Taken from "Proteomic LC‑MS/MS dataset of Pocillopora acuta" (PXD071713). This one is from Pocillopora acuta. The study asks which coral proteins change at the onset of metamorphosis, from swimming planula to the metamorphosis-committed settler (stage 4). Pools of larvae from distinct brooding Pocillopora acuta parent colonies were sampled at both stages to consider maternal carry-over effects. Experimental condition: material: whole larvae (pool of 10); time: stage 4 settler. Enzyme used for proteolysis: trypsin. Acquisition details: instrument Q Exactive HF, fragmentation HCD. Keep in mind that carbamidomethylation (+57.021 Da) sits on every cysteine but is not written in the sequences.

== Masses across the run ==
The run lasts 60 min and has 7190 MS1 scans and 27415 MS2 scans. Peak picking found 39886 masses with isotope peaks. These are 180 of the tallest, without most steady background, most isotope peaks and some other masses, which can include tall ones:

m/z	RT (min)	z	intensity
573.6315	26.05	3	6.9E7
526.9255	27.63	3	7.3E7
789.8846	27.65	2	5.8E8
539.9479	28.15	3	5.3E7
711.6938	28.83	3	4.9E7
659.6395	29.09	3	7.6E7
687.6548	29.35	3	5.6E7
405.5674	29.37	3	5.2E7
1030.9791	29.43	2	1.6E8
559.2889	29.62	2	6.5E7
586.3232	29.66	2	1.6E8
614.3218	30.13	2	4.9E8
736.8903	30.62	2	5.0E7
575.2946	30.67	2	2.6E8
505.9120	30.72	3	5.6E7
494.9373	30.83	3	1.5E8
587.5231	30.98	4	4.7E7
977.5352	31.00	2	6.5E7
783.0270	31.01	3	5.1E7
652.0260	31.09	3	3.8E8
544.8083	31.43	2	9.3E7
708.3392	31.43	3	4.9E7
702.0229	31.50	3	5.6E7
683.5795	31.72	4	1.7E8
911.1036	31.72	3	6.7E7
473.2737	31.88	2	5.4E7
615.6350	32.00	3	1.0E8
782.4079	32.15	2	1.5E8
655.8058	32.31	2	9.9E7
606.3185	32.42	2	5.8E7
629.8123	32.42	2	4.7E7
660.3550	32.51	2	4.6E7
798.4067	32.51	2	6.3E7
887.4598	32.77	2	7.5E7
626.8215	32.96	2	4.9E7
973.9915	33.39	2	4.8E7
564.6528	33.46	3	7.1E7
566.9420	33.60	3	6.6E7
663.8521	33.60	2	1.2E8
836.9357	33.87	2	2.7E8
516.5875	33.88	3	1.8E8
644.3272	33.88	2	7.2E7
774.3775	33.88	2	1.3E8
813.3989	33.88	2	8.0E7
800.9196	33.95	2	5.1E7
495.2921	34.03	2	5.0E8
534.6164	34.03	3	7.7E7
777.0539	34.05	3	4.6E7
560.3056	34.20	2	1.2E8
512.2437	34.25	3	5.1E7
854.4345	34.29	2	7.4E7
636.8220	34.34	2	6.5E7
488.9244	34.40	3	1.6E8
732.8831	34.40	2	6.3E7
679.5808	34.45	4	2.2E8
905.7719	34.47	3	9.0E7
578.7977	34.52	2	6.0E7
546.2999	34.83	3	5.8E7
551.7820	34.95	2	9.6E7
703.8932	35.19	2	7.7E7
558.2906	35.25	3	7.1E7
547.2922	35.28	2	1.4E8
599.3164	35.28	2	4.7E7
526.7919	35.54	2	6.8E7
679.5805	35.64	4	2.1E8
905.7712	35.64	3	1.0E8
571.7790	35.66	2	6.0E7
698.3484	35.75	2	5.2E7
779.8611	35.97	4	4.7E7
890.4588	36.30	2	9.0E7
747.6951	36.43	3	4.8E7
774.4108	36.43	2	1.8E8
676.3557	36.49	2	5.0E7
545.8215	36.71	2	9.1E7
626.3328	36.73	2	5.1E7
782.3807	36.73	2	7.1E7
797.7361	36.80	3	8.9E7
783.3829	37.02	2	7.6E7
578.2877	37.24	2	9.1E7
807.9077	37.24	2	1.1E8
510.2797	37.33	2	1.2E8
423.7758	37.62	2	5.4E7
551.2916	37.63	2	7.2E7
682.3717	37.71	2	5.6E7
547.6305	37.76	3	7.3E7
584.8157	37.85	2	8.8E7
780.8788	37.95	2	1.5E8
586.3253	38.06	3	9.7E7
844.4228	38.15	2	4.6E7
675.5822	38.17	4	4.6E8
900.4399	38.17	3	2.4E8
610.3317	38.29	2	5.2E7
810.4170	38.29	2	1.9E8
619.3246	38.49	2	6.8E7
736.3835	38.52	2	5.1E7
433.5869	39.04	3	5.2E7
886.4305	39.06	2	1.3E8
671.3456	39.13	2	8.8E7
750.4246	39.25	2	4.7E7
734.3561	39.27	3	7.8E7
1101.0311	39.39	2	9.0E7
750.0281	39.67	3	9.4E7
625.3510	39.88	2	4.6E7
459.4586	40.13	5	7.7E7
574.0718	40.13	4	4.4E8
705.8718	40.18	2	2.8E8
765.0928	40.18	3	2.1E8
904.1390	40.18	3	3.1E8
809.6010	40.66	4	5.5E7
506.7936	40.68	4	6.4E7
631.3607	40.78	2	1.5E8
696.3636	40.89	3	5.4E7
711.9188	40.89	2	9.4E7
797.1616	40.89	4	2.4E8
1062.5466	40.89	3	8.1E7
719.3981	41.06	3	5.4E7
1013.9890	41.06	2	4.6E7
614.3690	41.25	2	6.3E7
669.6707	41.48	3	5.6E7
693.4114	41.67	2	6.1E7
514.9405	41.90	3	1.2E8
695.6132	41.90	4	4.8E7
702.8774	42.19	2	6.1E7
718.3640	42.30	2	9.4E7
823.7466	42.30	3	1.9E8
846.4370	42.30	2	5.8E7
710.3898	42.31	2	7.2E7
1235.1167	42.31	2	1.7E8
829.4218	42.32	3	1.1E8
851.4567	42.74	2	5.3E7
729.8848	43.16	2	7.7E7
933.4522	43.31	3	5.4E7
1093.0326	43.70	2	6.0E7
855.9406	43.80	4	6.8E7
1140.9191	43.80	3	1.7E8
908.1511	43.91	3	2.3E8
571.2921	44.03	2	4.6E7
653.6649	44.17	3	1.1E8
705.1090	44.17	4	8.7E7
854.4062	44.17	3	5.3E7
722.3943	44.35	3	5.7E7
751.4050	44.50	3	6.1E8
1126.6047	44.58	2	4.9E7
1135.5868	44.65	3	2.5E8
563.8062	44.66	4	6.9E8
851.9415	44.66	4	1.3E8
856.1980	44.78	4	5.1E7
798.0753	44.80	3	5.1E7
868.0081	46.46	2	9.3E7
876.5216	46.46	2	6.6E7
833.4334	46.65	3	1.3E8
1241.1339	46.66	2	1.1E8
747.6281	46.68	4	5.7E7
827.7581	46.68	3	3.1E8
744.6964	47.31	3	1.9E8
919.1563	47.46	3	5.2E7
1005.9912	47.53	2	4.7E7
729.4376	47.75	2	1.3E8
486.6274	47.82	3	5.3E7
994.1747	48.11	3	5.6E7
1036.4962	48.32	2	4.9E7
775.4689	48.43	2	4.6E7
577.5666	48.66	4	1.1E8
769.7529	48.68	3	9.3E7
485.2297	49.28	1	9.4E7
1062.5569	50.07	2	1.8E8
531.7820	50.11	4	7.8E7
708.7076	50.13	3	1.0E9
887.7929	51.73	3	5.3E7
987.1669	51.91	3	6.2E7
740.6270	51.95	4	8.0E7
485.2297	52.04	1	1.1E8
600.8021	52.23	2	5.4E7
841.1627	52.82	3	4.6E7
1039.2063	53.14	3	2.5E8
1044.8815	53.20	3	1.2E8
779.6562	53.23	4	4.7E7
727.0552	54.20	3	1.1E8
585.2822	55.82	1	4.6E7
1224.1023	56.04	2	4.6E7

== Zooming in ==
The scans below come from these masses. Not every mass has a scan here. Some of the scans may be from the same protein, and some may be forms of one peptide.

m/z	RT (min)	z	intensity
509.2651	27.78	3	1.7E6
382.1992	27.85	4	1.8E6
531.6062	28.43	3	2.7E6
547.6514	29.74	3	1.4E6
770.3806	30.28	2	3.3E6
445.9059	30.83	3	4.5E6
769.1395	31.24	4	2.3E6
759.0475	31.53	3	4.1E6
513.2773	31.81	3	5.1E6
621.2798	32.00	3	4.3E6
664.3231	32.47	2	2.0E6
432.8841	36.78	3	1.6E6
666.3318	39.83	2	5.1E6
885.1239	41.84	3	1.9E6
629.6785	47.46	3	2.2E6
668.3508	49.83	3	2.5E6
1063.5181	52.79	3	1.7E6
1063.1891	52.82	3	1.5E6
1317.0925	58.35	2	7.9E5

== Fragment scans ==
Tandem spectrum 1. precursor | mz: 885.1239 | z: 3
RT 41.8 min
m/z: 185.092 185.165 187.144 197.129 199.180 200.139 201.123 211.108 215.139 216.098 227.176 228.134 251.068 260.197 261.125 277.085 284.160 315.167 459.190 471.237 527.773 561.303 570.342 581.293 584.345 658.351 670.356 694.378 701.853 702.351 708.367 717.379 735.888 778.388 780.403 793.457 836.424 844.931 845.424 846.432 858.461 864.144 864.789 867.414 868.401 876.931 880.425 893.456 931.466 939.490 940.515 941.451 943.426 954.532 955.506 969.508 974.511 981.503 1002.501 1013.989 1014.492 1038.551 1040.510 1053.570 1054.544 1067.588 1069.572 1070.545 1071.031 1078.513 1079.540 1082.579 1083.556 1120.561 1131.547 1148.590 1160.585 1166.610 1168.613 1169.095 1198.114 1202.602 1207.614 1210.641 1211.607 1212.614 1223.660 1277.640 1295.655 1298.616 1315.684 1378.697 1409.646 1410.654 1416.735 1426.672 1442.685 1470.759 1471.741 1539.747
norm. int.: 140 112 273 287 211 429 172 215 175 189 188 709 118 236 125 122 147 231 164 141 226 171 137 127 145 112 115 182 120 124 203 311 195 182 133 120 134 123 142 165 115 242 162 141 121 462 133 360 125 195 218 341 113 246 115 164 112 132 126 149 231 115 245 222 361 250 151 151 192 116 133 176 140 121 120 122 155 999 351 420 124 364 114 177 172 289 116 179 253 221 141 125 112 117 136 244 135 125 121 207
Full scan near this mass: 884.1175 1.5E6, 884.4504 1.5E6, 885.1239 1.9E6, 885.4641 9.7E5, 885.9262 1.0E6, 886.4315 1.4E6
Sequence: NLSPVITEEKLQEEFGQFGTVER via the M+3 peak - 98%
Fragment annotation: a2 (200.14) | b2-NH3 (211.11) | b2 (228.13) | int. SPV (284.16) | b3 (315.17) | y5 (561.30) | y6 (708.37) | y7 (836.42) | y8 (893.46) | y17²⁺ (1013.99) | y17²⁺ 13C (1014.49) | y9 (1040.51) | y18²⁺ (1070.55) | y20²⁺ (1168.61) | y11 (1298.62) | y12-NH3 (1409.65) | y12-NH3 13C (1410.65) | y12 (1426.67) | y13 (1539.75)

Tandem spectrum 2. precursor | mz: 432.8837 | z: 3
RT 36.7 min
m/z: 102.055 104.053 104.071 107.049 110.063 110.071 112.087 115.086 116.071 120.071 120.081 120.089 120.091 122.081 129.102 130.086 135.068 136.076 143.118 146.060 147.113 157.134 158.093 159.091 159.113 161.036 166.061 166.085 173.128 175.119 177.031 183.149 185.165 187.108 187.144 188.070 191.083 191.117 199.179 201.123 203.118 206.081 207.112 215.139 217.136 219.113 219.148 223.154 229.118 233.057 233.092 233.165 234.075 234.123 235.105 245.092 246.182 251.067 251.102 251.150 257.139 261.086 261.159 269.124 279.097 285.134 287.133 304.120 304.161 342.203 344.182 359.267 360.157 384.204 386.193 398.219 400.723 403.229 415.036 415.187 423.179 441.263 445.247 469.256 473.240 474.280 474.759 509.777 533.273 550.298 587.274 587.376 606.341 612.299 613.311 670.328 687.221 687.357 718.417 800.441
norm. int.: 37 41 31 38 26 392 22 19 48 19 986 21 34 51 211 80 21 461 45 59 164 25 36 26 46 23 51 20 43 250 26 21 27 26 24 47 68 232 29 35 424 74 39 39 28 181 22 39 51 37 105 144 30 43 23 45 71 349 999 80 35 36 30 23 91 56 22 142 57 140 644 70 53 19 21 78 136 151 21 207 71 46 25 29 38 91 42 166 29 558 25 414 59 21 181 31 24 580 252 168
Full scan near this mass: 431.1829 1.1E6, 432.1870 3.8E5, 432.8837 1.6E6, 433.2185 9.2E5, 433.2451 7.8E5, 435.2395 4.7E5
Sequence: DYAFIHFVER - 99%
Fragment annotation: E immonium (102.06) | H immonium (110.07) | R-NH3 immonium (112.09) | F immonium (120.08) | Y immonium (136.08) | y1-NH3 (158.09) | y1 (175.12) | int. AF-CO (191.12) | int. VE-CO (201.12) | int. YA-CO (207.11) | int. AF (219.11) | int. IH-CO (223.15) | int. VE (229.12) | int. FI-CO (233.17) | int. YA (235.11) | a2 (251.10) | int. IH (251.15) | int. HF-CO (257.14) | b2-H2O (261.09) | int. FI (261.16) | b2 (279.10) | int. HF (285.13) | y2-NH3 (287.13) | y2 (304.16) | y5²⁺ (344.18) | int. HFV (384.20) | int. FIH (398.22) | y6²⁺ (400.72) | y3 (403.23) | int. AFIH (469.26) | y8²⁺ (509.78) | y4-NH3 (533.27) | y4 (550.30) | y5-NH3 (670.33) | y5 (687.36) | y6 (800.44)

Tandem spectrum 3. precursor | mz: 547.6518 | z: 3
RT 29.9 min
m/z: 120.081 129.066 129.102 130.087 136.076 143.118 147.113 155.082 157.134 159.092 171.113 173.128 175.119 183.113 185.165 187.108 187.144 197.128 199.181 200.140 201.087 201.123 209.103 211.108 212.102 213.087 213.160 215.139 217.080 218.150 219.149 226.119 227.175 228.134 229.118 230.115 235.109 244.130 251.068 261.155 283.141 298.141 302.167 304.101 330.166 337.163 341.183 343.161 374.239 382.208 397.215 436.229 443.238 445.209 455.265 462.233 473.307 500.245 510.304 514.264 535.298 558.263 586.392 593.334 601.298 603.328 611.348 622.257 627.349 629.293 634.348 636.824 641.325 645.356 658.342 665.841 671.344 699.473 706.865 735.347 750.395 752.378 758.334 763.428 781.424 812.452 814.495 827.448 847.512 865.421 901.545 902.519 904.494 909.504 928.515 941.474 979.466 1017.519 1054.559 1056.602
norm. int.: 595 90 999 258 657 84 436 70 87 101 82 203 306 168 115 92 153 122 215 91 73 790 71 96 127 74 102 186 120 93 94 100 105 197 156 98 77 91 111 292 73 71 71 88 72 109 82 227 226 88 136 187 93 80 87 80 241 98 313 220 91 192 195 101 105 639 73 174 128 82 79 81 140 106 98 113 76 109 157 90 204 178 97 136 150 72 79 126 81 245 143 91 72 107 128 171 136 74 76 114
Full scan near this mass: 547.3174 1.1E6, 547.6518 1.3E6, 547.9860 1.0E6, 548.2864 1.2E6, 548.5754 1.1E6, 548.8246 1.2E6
Sequence: KGGPGITQSDLLVINK via the M+1 peak - 99%
Fragment annotation: y1-H2O (129.10) | y1-NH3 (130.09) | y1 (147.11) | b3-NH3 (226.12) | y2-NH3 (244.13) | y2 (261.16) | y3 (374.24) | b5 (397.22) | b10-H2O²⁺ (462.23) | y4 (473.31) | b6 (510.30) | y5 (586.39) | b7-H2O (593.33) | b7 (611.35) | y6 (699.47) | y7 (814.50) | y8 (901.55) | b10 (941.47) | b11 (1054.56)

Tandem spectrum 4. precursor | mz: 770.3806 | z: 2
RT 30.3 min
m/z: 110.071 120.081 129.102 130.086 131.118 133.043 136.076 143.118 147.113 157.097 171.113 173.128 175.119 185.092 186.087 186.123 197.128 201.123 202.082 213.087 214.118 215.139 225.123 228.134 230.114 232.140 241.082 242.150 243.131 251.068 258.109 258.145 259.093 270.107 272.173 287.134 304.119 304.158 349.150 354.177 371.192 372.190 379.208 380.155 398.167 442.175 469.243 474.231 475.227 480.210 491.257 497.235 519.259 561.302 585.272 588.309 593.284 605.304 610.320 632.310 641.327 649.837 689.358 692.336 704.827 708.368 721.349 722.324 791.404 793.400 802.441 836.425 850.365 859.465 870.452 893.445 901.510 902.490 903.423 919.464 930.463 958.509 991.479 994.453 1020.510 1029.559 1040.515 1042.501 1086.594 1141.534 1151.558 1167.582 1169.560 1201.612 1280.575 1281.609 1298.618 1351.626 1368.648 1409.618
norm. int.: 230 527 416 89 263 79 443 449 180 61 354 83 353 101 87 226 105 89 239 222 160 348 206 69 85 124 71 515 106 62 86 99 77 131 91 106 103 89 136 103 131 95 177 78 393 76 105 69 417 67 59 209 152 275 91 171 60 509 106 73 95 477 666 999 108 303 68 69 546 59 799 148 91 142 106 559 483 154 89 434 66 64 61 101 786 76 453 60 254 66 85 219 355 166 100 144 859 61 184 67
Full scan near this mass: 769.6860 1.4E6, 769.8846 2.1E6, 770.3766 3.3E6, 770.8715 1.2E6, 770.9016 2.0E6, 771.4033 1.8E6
Sequence: LQEEFGQFGTVER - 90%
Fragment annotation: F immonium (120.08) | y1 (175.12) | b2-NH3 (225.12) | b2 (242.15) | y2-NH3 (287.13) | y2 (304.16) | b3 (371.19) | y5 (561.30) | y12-H2O²⁺ (704.83) | y6 (708.37) | y7 (836.43) | y8 (893.45) | y9 (1040.52) | y10 (1169.56) | y12-NH3 (1409.62)
Apparently also in the isolation window: AVSNFTQVSPEFGR (2+), giving b2 (171.11) | y2 (232.14) | b3 (258.15) | b4 (372.19) | y3 (379.21) | b5 (519.26) | y5 (605.30) | y6 (692.34) | y7 (791.40) | y8 (919.46) | y9 (1020.51) | y10 (1167.58) | y12 (1368.65)

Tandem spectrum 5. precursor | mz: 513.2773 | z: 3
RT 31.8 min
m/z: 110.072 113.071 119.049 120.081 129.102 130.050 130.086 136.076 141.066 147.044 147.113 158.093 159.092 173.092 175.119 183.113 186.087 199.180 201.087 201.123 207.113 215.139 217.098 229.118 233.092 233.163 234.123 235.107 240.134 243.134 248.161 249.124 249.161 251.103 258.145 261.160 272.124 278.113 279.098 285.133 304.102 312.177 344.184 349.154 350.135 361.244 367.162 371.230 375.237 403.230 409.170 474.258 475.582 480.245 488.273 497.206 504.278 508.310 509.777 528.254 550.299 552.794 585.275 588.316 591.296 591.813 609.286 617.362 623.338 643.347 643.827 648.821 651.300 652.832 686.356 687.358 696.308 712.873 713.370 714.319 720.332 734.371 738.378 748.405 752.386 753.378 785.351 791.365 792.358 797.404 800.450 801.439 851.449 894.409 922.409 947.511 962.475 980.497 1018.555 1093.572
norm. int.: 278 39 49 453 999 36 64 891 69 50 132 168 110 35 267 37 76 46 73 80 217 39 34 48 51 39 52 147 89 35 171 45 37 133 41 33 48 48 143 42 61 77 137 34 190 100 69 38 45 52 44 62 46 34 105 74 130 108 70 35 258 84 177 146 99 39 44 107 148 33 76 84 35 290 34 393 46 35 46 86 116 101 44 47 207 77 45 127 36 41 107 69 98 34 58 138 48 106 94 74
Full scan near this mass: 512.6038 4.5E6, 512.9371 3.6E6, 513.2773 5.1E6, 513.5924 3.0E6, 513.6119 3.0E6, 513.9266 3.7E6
Compared with scan 2, this peptide measures about 241.18 Da heavier. The peaks in common include scan 2's y1, y3, y4, y5, y5²⁺, y6 and y8²⁺.
Sequence: LKDYAFIHFVER - 99%
Fragment annotation: H immonium (110.07) | F immonium (120.08) | Y immonium (136.08) | y1-NH3 (158.09) | y1 (175.12) | y5²⁺ (344.18) | int. DYA (350.14) | y3 (403.23) | y7²⁺ (474.26) | y11³⁺ (475.58) | int. DYAF (497.21) | y8²⁺ (509.78) | y4 (550.30) | y10²⁺ (648.82) | y5 (687.36) | y11²⁺ (712.87) | y11²⁺ 13C (713.37) | b6 (738.38) | y6 (800.45) | y7 (947.51) | y8 (1018.56)
Apparently also in the isolation window: RYAEAEAMIESLR (3+), giving y3 (375.24) | y4 (504.28) | y5 (617.36) | b6 (720.33) | y6 (748.41) | b7 (791.37) | b8 (922.41)

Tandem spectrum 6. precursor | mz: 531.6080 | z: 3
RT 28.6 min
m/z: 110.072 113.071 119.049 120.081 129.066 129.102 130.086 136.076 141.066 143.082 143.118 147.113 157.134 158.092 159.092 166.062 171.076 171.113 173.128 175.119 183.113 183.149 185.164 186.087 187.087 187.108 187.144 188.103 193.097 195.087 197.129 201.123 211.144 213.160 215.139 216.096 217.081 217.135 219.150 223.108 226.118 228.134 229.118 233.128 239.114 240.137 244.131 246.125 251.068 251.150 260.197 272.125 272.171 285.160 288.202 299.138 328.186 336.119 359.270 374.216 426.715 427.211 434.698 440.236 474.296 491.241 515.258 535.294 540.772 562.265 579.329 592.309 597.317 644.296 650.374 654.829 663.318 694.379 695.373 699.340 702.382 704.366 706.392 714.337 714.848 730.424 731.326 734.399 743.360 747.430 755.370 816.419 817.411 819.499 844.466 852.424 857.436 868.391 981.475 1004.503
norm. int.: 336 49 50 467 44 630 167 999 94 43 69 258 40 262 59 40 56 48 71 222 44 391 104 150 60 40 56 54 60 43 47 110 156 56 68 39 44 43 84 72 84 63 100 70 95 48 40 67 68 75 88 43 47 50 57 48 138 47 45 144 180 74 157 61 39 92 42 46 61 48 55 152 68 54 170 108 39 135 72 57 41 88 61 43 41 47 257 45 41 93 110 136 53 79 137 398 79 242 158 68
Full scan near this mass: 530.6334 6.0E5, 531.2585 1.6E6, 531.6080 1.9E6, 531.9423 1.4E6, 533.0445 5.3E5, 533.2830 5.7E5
Sequence: NAVDLVLHSEENPR - 99%
Fragment annotation: H immonium (110.07) | a2 (158.09) | y1 (175.12) | b2 (186.09) | y2 (272.17) | int. VDL (328.19) | y7²⁺ (434.70) | y8²⁺ (491.24) | y4 (515.26) | y9²⁺ (540.77) | y10²⁺ (597.32) | y5 (644.30) | y11²⁺ (654.83) | y12²⁺ (704.37) | y6 (731.33) | b8-H2O (844.47) | y7 (868.39) | y8 (981.48)

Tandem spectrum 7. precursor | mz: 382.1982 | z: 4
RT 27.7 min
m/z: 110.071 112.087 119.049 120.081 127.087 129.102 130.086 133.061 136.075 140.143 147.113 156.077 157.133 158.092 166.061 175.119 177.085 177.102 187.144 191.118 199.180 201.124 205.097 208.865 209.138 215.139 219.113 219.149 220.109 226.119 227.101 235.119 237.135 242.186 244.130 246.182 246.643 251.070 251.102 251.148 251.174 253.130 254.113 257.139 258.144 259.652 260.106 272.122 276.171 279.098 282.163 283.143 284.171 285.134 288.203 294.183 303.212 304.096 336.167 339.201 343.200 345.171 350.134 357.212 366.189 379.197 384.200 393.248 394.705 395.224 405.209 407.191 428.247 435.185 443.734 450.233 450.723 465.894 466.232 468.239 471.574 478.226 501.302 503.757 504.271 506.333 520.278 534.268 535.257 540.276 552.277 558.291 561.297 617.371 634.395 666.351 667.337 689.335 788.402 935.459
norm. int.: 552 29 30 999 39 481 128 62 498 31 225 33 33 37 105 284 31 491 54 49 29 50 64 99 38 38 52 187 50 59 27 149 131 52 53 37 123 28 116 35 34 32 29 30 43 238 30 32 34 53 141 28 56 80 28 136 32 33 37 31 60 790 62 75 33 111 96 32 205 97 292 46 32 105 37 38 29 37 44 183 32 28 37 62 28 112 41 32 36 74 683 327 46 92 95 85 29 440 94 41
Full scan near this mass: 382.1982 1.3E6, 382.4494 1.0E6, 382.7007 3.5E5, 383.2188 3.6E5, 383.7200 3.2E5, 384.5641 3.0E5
Sequence: LKDYAFVHFTER - 90%
Fragment annotation: H immonium (110.07) | R-NH3 immonium (112.09) | F immonium (120.08) | Y immonium (136.08) | y1-NH3 (158.09) | y1 (175.12) | int. AF-CO (191.12) | int. VH-CO (209.14) | int. AF (219.11) | int. VH (237.14) | b2 (242.19) | int. KD (244.13) | int. DY-CO (251.10) | int. HF-CO (257.14) | int. DY (279.10) | int. HF (285.13) | y5-H2O²⁺ (336.17) | b3-H2O (339.20) | y5²⁺ (345.17) | int. DYA (350.13) | b3 (357.21) | int. FVH (384.20) | y6²⁺ (394.71) | y3 (405.21) | int. KDY (407.19) | y7²⁺ (468.24) | y11³⁺ (471.57) | int. KDYA (478.23) | y8²⁺ (503.76) | b4 (520.28) | y4-H2O (534.27) | y4 (552.28) | b9²⁺ (561.30) | b11-H2O²⁺ (667.34) | y5 (689.34) | y6 (788.40)

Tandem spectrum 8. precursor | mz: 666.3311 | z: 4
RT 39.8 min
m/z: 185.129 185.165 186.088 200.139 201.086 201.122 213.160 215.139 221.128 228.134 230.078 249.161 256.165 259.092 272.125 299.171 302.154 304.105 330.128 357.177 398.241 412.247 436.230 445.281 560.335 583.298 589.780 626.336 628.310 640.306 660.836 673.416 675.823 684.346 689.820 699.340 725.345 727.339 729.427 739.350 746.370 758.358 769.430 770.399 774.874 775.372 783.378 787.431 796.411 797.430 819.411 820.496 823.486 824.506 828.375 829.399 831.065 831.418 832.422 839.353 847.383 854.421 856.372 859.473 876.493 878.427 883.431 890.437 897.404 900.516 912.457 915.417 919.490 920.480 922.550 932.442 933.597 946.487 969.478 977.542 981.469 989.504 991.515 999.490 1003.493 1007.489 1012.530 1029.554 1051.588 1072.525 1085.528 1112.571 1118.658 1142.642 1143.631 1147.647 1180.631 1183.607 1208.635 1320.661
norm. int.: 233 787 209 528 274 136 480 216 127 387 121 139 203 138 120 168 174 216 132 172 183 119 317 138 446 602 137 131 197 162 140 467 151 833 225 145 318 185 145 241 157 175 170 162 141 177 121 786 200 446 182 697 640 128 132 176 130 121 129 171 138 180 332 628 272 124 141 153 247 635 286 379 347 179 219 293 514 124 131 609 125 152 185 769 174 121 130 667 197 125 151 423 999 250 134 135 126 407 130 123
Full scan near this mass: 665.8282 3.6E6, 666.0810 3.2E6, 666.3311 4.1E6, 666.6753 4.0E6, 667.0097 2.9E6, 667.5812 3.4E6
Sequence: VAEAFHNLSHAYHALSDLTFNFR via the M+2 peak - 99%
Fragment annotation: int. AEA (272.13) | y3 (436.23) | y4 (583.30) | y11²⁺ (660.84) | y5 (684.35) | b13²⁺ (739.35) | b14²⁺ (774.87) | b14²⁺ 13C (775.37) | y6 (797.43) | b22³⁺ (829.40) | b15²⁺ (831.42) | y22³⁺ (854.42) | y7 (912.46) | b17²⁺ (932.44) | y16²⁺ (946.49) | b9 (969.48) | y8-H2O (981.47) | y8 (999.49) | y17²⁺ (1003.49) | y9 (1112.57) | y10 (1183.61) | y11 (1320.66)

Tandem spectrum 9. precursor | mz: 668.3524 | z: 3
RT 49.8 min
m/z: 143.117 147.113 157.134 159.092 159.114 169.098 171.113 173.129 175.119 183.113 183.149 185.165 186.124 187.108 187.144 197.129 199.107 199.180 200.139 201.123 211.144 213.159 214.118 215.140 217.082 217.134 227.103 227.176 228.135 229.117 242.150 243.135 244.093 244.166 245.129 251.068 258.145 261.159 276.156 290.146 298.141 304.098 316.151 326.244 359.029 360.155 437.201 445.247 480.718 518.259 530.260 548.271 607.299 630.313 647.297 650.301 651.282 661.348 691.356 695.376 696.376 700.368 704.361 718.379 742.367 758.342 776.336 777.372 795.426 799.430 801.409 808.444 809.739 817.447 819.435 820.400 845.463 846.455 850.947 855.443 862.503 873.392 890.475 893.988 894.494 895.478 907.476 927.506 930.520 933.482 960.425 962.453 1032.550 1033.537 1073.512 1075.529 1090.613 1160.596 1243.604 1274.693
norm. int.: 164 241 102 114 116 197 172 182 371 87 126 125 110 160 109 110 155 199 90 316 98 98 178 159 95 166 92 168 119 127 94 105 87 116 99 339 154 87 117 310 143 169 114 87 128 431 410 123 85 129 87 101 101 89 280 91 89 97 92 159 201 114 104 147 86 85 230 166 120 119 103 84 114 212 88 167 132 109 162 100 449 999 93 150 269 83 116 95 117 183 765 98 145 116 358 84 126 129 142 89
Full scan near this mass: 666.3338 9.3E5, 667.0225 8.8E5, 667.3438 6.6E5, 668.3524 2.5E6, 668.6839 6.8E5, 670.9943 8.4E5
Sequence: VSEIFALGILSPEELDDR - 90%
Fragment annotation: a2 (159.11) | b2-H2O (169.10) | y1 (175.12) | b2 (187.11) | int. ALG (242.15) | y2 (290.15) | b3-H2O (298.14) | b3 (316.15) | y7²⁺ (437.20) | y8²⁺ (480.72) | y4 (518.26) | y5 (647.30) | y6-H2O (758.34) | y6 (776.34) | b8-H2O (799.43) | b8 (817.45) | y7 (873.39) | b9 (930.52) | y8 (960.43) | y9 (1073.51) | y11 (1243.60)

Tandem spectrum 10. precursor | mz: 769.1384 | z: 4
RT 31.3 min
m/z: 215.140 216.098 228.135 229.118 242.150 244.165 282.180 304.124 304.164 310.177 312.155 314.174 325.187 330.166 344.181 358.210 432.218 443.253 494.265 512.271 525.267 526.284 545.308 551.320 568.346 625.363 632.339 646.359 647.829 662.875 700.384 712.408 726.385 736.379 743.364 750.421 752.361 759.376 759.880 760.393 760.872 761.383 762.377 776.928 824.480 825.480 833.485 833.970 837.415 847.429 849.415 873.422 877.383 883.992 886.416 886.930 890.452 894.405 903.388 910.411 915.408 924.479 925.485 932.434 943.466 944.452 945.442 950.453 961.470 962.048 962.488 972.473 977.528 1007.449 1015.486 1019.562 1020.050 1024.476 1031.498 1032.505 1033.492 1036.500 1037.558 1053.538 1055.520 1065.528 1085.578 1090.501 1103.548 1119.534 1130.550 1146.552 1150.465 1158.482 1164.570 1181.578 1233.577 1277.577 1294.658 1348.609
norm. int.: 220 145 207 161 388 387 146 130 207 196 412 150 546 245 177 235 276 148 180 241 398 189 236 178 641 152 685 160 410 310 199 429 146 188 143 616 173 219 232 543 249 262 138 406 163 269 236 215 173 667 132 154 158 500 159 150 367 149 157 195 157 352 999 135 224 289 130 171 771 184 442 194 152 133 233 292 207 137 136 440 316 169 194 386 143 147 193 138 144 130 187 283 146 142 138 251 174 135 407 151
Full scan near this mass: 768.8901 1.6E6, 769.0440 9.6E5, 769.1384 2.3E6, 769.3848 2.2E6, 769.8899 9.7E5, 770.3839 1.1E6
Sequence: AIEATN(deam)NSTMDGVTLEVSLAKPQPANKDR via the M+2 peak - 40%; else AIEATNN(deam)STMDGVTLEVSLAKPQPANKDR via the M+2 peak - 40%; else AIEATNNSTMDGVTLEVSLAKPQPANKDR via the M+3 peak - 5%
Fragment annotation (top candidate): b3 (314.17) | y12²⁺ (662.88) | y6 (700.38) | y13²⁺ (712.41) | y14²⁺ (776.93) | y15-H2O²⁺ (824.48) | y15²⁺ (833.49) | y16²⁺ (883.99) | b9 (903.39) | y8 (925.49) | y18²⁺ (962.05) | y19²⁺ (1019.56) | b21-NH3²⁺ (1065.53)

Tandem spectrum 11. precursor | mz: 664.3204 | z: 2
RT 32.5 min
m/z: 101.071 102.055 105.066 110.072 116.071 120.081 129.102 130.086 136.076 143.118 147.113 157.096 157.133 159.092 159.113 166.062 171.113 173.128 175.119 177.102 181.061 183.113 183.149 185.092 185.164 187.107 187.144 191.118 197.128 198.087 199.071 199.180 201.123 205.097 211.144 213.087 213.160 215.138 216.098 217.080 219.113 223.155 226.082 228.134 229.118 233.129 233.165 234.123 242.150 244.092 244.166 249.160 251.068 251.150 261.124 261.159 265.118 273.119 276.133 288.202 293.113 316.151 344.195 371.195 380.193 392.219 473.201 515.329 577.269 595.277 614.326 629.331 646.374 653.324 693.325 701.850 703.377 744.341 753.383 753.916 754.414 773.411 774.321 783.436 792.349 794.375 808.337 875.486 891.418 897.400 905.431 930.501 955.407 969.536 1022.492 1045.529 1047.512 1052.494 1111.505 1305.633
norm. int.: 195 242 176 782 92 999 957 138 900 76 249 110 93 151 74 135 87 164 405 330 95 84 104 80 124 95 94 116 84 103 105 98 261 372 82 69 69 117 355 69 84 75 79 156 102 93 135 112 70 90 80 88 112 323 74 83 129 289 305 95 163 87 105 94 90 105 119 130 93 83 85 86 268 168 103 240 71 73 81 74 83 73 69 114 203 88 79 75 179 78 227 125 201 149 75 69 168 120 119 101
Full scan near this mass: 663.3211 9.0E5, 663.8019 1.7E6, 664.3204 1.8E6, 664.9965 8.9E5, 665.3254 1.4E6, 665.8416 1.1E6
Sequence: GFAFLEYESHK - 99%
Fragment annotation: E immonium (102.06) | H immonium (110.07) | F immonium (120.08) | y1-H2O (129.10) | y1-NH3 (130.09) | Y immonium (136.08) | y1 (147.11) | a2 (177.10) | b2 (205.10) | b3 (276.13) | y6 (792.35) | y7 (905.43) | y8 (1052.49)

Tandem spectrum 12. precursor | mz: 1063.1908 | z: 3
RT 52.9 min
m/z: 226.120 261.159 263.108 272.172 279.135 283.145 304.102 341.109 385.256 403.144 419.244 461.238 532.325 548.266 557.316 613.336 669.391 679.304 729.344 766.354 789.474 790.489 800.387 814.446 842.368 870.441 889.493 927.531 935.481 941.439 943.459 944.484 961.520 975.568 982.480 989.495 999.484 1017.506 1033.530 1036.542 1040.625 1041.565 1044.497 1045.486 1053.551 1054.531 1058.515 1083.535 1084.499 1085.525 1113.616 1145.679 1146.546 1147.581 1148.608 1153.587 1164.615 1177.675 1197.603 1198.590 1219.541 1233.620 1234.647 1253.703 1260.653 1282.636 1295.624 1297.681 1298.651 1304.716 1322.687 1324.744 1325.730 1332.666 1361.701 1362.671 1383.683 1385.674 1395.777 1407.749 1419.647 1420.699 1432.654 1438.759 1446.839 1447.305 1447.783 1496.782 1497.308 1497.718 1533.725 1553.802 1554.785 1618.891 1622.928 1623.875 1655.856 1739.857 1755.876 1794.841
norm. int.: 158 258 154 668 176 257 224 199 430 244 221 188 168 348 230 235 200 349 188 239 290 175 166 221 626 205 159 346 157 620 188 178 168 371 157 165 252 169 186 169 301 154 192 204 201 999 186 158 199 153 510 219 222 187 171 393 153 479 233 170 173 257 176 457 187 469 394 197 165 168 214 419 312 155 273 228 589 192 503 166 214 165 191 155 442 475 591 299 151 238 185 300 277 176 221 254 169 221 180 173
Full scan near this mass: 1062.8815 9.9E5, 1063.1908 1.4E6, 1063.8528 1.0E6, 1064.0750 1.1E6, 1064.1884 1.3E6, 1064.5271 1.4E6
Sequence: NKQEIQEEFSQATTGLTEVIVYMSAENK - 99%
Fragment annotation: b2-NH3 (226.12) | y2 (261.16) | y4 (461.24) | y5 (548.27) | b5 (613.34) | y6 (679.30) | y7 (842.37) | b7 (870.44) | y8 (941.44) | y26³⁺ (982.48) | b8 (999.48) | y9 (1054.53) | b19-H2O²⁺ (1058.52) | b9 (1146.55) | y10 (1153.59) | y11 (1282.64) | y12 (1383.68) | b12 (1432.65) | y13 (1496.78) | b13 (1533.73) | y14 (1553.80) | y16 (1755.88)

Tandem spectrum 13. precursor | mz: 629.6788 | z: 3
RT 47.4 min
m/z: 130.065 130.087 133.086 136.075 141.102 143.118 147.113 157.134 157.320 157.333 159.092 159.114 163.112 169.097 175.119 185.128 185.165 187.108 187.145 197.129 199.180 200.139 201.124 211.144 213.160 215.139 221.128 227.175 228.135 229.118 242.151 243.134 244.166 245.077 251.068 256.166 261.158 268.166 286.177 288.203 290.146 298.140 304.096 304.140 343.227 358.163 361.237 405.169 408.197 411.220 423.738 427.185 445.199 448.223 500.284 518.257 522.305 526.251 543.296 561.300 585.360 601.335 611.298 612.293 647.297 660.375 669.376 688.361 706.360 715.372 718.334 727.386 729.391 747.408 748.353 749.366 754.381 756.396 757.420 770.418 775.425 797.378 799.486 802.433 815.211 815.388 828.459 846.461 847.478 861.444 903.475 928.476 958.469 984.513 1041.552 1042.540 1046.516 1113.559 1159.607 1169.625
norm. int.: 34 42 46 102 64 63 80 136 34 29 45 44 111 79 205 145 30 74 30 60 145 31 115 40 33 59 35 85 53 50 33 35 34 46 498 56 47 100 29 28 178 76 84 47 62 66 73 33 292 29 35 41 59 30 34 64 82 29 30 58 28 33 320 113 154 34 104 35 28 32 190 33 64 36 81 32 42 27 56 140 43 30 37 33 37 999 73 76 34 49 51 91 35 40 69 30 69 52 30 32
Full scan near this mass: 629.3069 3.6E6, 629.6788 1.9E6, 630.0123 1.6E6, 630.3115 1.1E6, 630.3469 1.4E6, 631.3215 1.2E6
Sequence: VSVIFATGALLPAELDDR - 99%
Fragment annotation: a2 (159.11) | b2-H2O (169.10) | y1 (175.12) | b2 (187.11) | int. GAL (242.15) | b3-H2O (268.17) | b3 (286.18) | y2 (290.15) | int. PAE (298.14) | y3 (405.17) | y7²⁺ (408.20) | int. LPAE (411.22) | y4 (518.26) | int. PAELD (526.25) | y5 (647.30) | y6 (718.33) | b8-H2O (757.42) | b8 (775.43) | y7-H2O (797.38) | y7 (815.39) | b9-H2O (828.46) | b9 (846.46) | y8 (928.48) | y9 (1041.55) | y11 (1169.63)

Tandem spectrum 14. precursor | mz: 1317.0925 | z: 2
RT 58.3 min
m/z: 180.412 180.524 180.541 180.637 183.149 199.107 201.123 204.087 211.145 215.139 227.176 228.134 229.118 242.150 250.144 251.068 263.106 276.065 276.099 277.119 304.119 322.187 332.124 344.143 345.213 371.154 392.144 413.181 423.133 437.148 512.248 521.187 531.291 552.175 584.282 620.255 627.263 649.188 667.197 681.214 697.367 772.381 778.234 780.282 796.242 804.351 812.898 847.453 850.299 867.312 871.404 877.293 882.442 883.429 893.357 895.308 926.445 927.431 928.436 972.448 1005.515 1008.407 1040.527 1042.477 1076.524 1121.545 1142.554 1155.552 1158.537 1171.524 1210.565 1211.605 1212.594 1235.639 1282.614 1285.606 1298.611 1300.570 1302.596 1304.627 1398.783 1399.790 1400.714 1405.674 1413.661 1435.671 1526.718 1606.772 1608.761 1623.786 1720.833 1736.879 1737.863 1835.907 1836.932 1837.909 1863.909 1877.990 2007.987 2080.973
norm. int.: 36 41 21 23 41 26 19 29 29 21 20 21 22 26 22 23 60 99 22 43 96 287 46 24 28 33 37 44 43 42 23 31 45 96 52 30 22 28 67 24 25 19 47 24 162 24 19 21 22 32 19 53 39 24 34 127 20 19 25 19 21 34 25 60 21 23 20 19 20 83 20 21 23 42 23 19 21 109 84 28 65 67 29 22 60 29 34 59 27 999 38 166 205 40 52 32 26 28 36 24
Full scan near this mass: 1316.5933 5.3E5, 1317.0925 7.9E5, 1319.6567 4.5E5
Sequence: DCFEDEVIPLLEECGQIFDFR via the M+2 peak - 99%
Fragment annotation: int. IP-CO (183.15) | int. EV-CO (201.12) | int. IP (211.15) | int. LL (227.18) | int. EV (229.12) | int. QI (242.15) | b2 (276.07) | int. FE (277.12) | y2 (322.19) | int. DEV (344.14) | int. FED (392.14) | b3 (423.13) | int. CFE (437.15) | int. FEDE (521.19) | b4 (552.18) | y4 (584.28) | b5-H2O (649.19) | b5 (667.20) | y5 (697.37) | b6-H2O (778.23) | b6 (796.24) | b7-H2O (877.29) | y7 (882.44) | b7 (895.31) | b8 (1008.41) | y8 (1042.48) | y9 (1171.52) | y10 (1300.57) | y11 (1413.66) | y12 (1526.72) | y13-NH3 (1606.77) | y13 (1623.79) | y14 (1736.88) | y15 (1835.91)

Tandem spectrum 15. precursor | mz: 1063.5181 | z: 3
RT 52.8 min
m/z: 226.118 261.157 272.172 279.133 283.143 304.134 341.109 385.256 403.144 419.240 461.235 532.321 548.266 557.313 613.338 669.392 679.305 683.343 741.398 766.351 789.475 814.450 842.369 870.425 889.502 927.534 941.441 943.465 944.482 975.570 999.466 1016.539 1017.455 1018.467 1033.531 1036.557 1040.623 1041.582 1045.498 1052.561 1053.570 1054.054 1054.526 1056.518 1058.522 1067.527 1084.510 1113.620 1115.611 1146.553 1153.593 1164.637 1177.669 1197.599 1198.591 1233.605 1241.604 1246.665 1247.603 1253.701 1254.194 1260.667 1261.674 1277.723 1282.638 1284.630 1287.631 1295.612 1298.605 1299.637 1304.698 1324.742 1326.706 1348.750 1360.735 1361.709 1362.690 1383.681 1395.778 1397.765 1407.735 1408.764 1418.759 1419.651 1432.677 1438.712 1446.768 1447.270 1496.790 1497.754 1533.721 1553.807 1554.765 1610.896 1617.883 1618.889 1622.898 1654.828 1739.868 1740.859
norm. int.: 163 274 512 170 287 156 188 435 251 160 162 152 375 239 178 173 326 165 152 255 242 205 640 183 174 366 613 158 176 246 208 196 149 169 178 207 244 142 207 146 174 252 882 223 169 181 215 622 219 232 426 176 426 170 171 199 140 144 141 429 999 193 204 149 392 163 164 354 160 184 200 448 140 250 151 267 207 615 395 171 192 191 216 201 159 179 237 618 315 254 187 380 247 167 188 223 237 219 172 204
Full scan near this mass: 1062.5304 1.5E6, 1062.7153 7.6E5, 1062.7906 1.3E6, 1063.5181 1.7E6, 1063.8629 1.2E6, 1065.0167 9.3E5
Sequence: NKQEIQEEFSQATTGLTEVIVYMSAENK via the M+1 peak - 99%
Fragment annotation: b2-NH3 (226.12) | y2 (261.16) | y4 (461.24) | y5 (548.27) | b5 (613.34) | y6 (679.31) | y12-H2O²⁺ (683.34) | b6 (741.40) | y7 (842.37) | b7 (870.43) | y8 (941.44) | b8 (999.47) | y9 (1054.53) | b19-H2O²⁺ (1058.52) | b19²⁺ (1067.53) | b9 (1146.55) | y10 (1153.59) | y11 (1282.64) | y12 (1383.68) | b12 (1432.68) | y13 (1496.79) | b13 (1533.72) | y14 (1553.81) | y15 (1654.83)

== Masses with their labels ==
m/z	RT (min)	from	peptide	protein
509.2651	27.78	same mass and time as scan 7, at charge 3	LKDYAFVHFTER	RRM domain-containing protein (A0AAU9WPL6)
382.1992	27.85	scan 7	LKDYAFVHFTER	RRM domain-containing protein (A0AAU9WPL6)
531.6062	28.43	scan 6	NAVDLVLHSEENPR	Large proline-rich protein BAG6 (A0AAU9VM23)
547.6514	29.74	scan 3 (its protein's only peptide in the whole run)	KGGPGITQSDLLVINK via the M+1 peak	CobW/HypB/UreG nucleotide-binding domain-containing protein (A0A3M6TA01) (rests on one peptide)
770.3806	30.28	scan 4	LQEEFGQFGTVER	RRM domain-containing protein (A0AAU9WPL6)
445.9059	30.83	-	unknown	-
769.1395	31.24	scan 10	AIEATN(deam)NSTMDGVTLEVSLAKPQPANKDR via the M+2 peak (uncertain)	RRM domain-containing protein (A0AAU9WPL6)
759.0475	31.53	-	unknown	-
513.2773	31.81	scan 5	LKDYAFIHFVER	RRM domain-containing protein (A0AAU9WPL6)
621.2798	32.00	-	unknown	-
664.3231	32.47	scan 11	GFAFLEYESHK	RRM domain-containing protein (A0AAU9WPL6)
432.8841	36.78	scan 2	DYAFIHFVER	RRM domain-containing protein (A0AAU9WPL6)
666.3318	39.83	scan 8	VAEAFHNLSHAYHALSDLTFNFR via the M+2 peak	Large proline-rich protein BAG6 (A0AAU9VM23)
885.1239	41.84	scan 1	NLSPVITEEKLQEEFGQFGTVER via the M+3 peak	RRM domain-containing protein (A0AAU9WPL6)
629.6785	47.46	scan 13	VSVIFATGALLPAELDDR	a variant or close relative of RRM domain-containing protein (A0AAU9WPL6)
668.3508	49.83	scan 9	VSEIFALGILSPEELDDR	RRM domain-containing protein (A0AAU9WPL6)
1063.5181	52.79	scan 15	NKQEIQEEFSQATTGLTEVIVYMSAENK via the M+1 peak	RRM domain-containing protein (A0AAU9WPL6)
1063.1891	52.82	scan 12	NKQEIQEEFSQATTGLTEVIVYMSAENK	RRM domain-containing protein (A0AAU9WPL6)
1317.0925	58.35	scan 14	DCFEDEVIPLLEECGQIFDFR via the M+2 peak	a variant or close relative of RRM domain-containing protein (A0AAU9WPL6)

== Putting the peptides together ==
- Scans 1, 2, 4, 5, 7, 9, 10, 11, 12, 13, 14 and 15: 11 peptides of RRM domain-containing protein (PMEA_00009247, A0AAU9WPL6, Pocillopora meandrina) or of its close relatives.
- Scans 6 and 8: 2 peptides of Large proline-rich protein BAG6 (PMEA_00010947, A0AAU9VM23, Pocillopora meandrina). These scans cover residues 276-298 and 866-879 of its 1181 residues.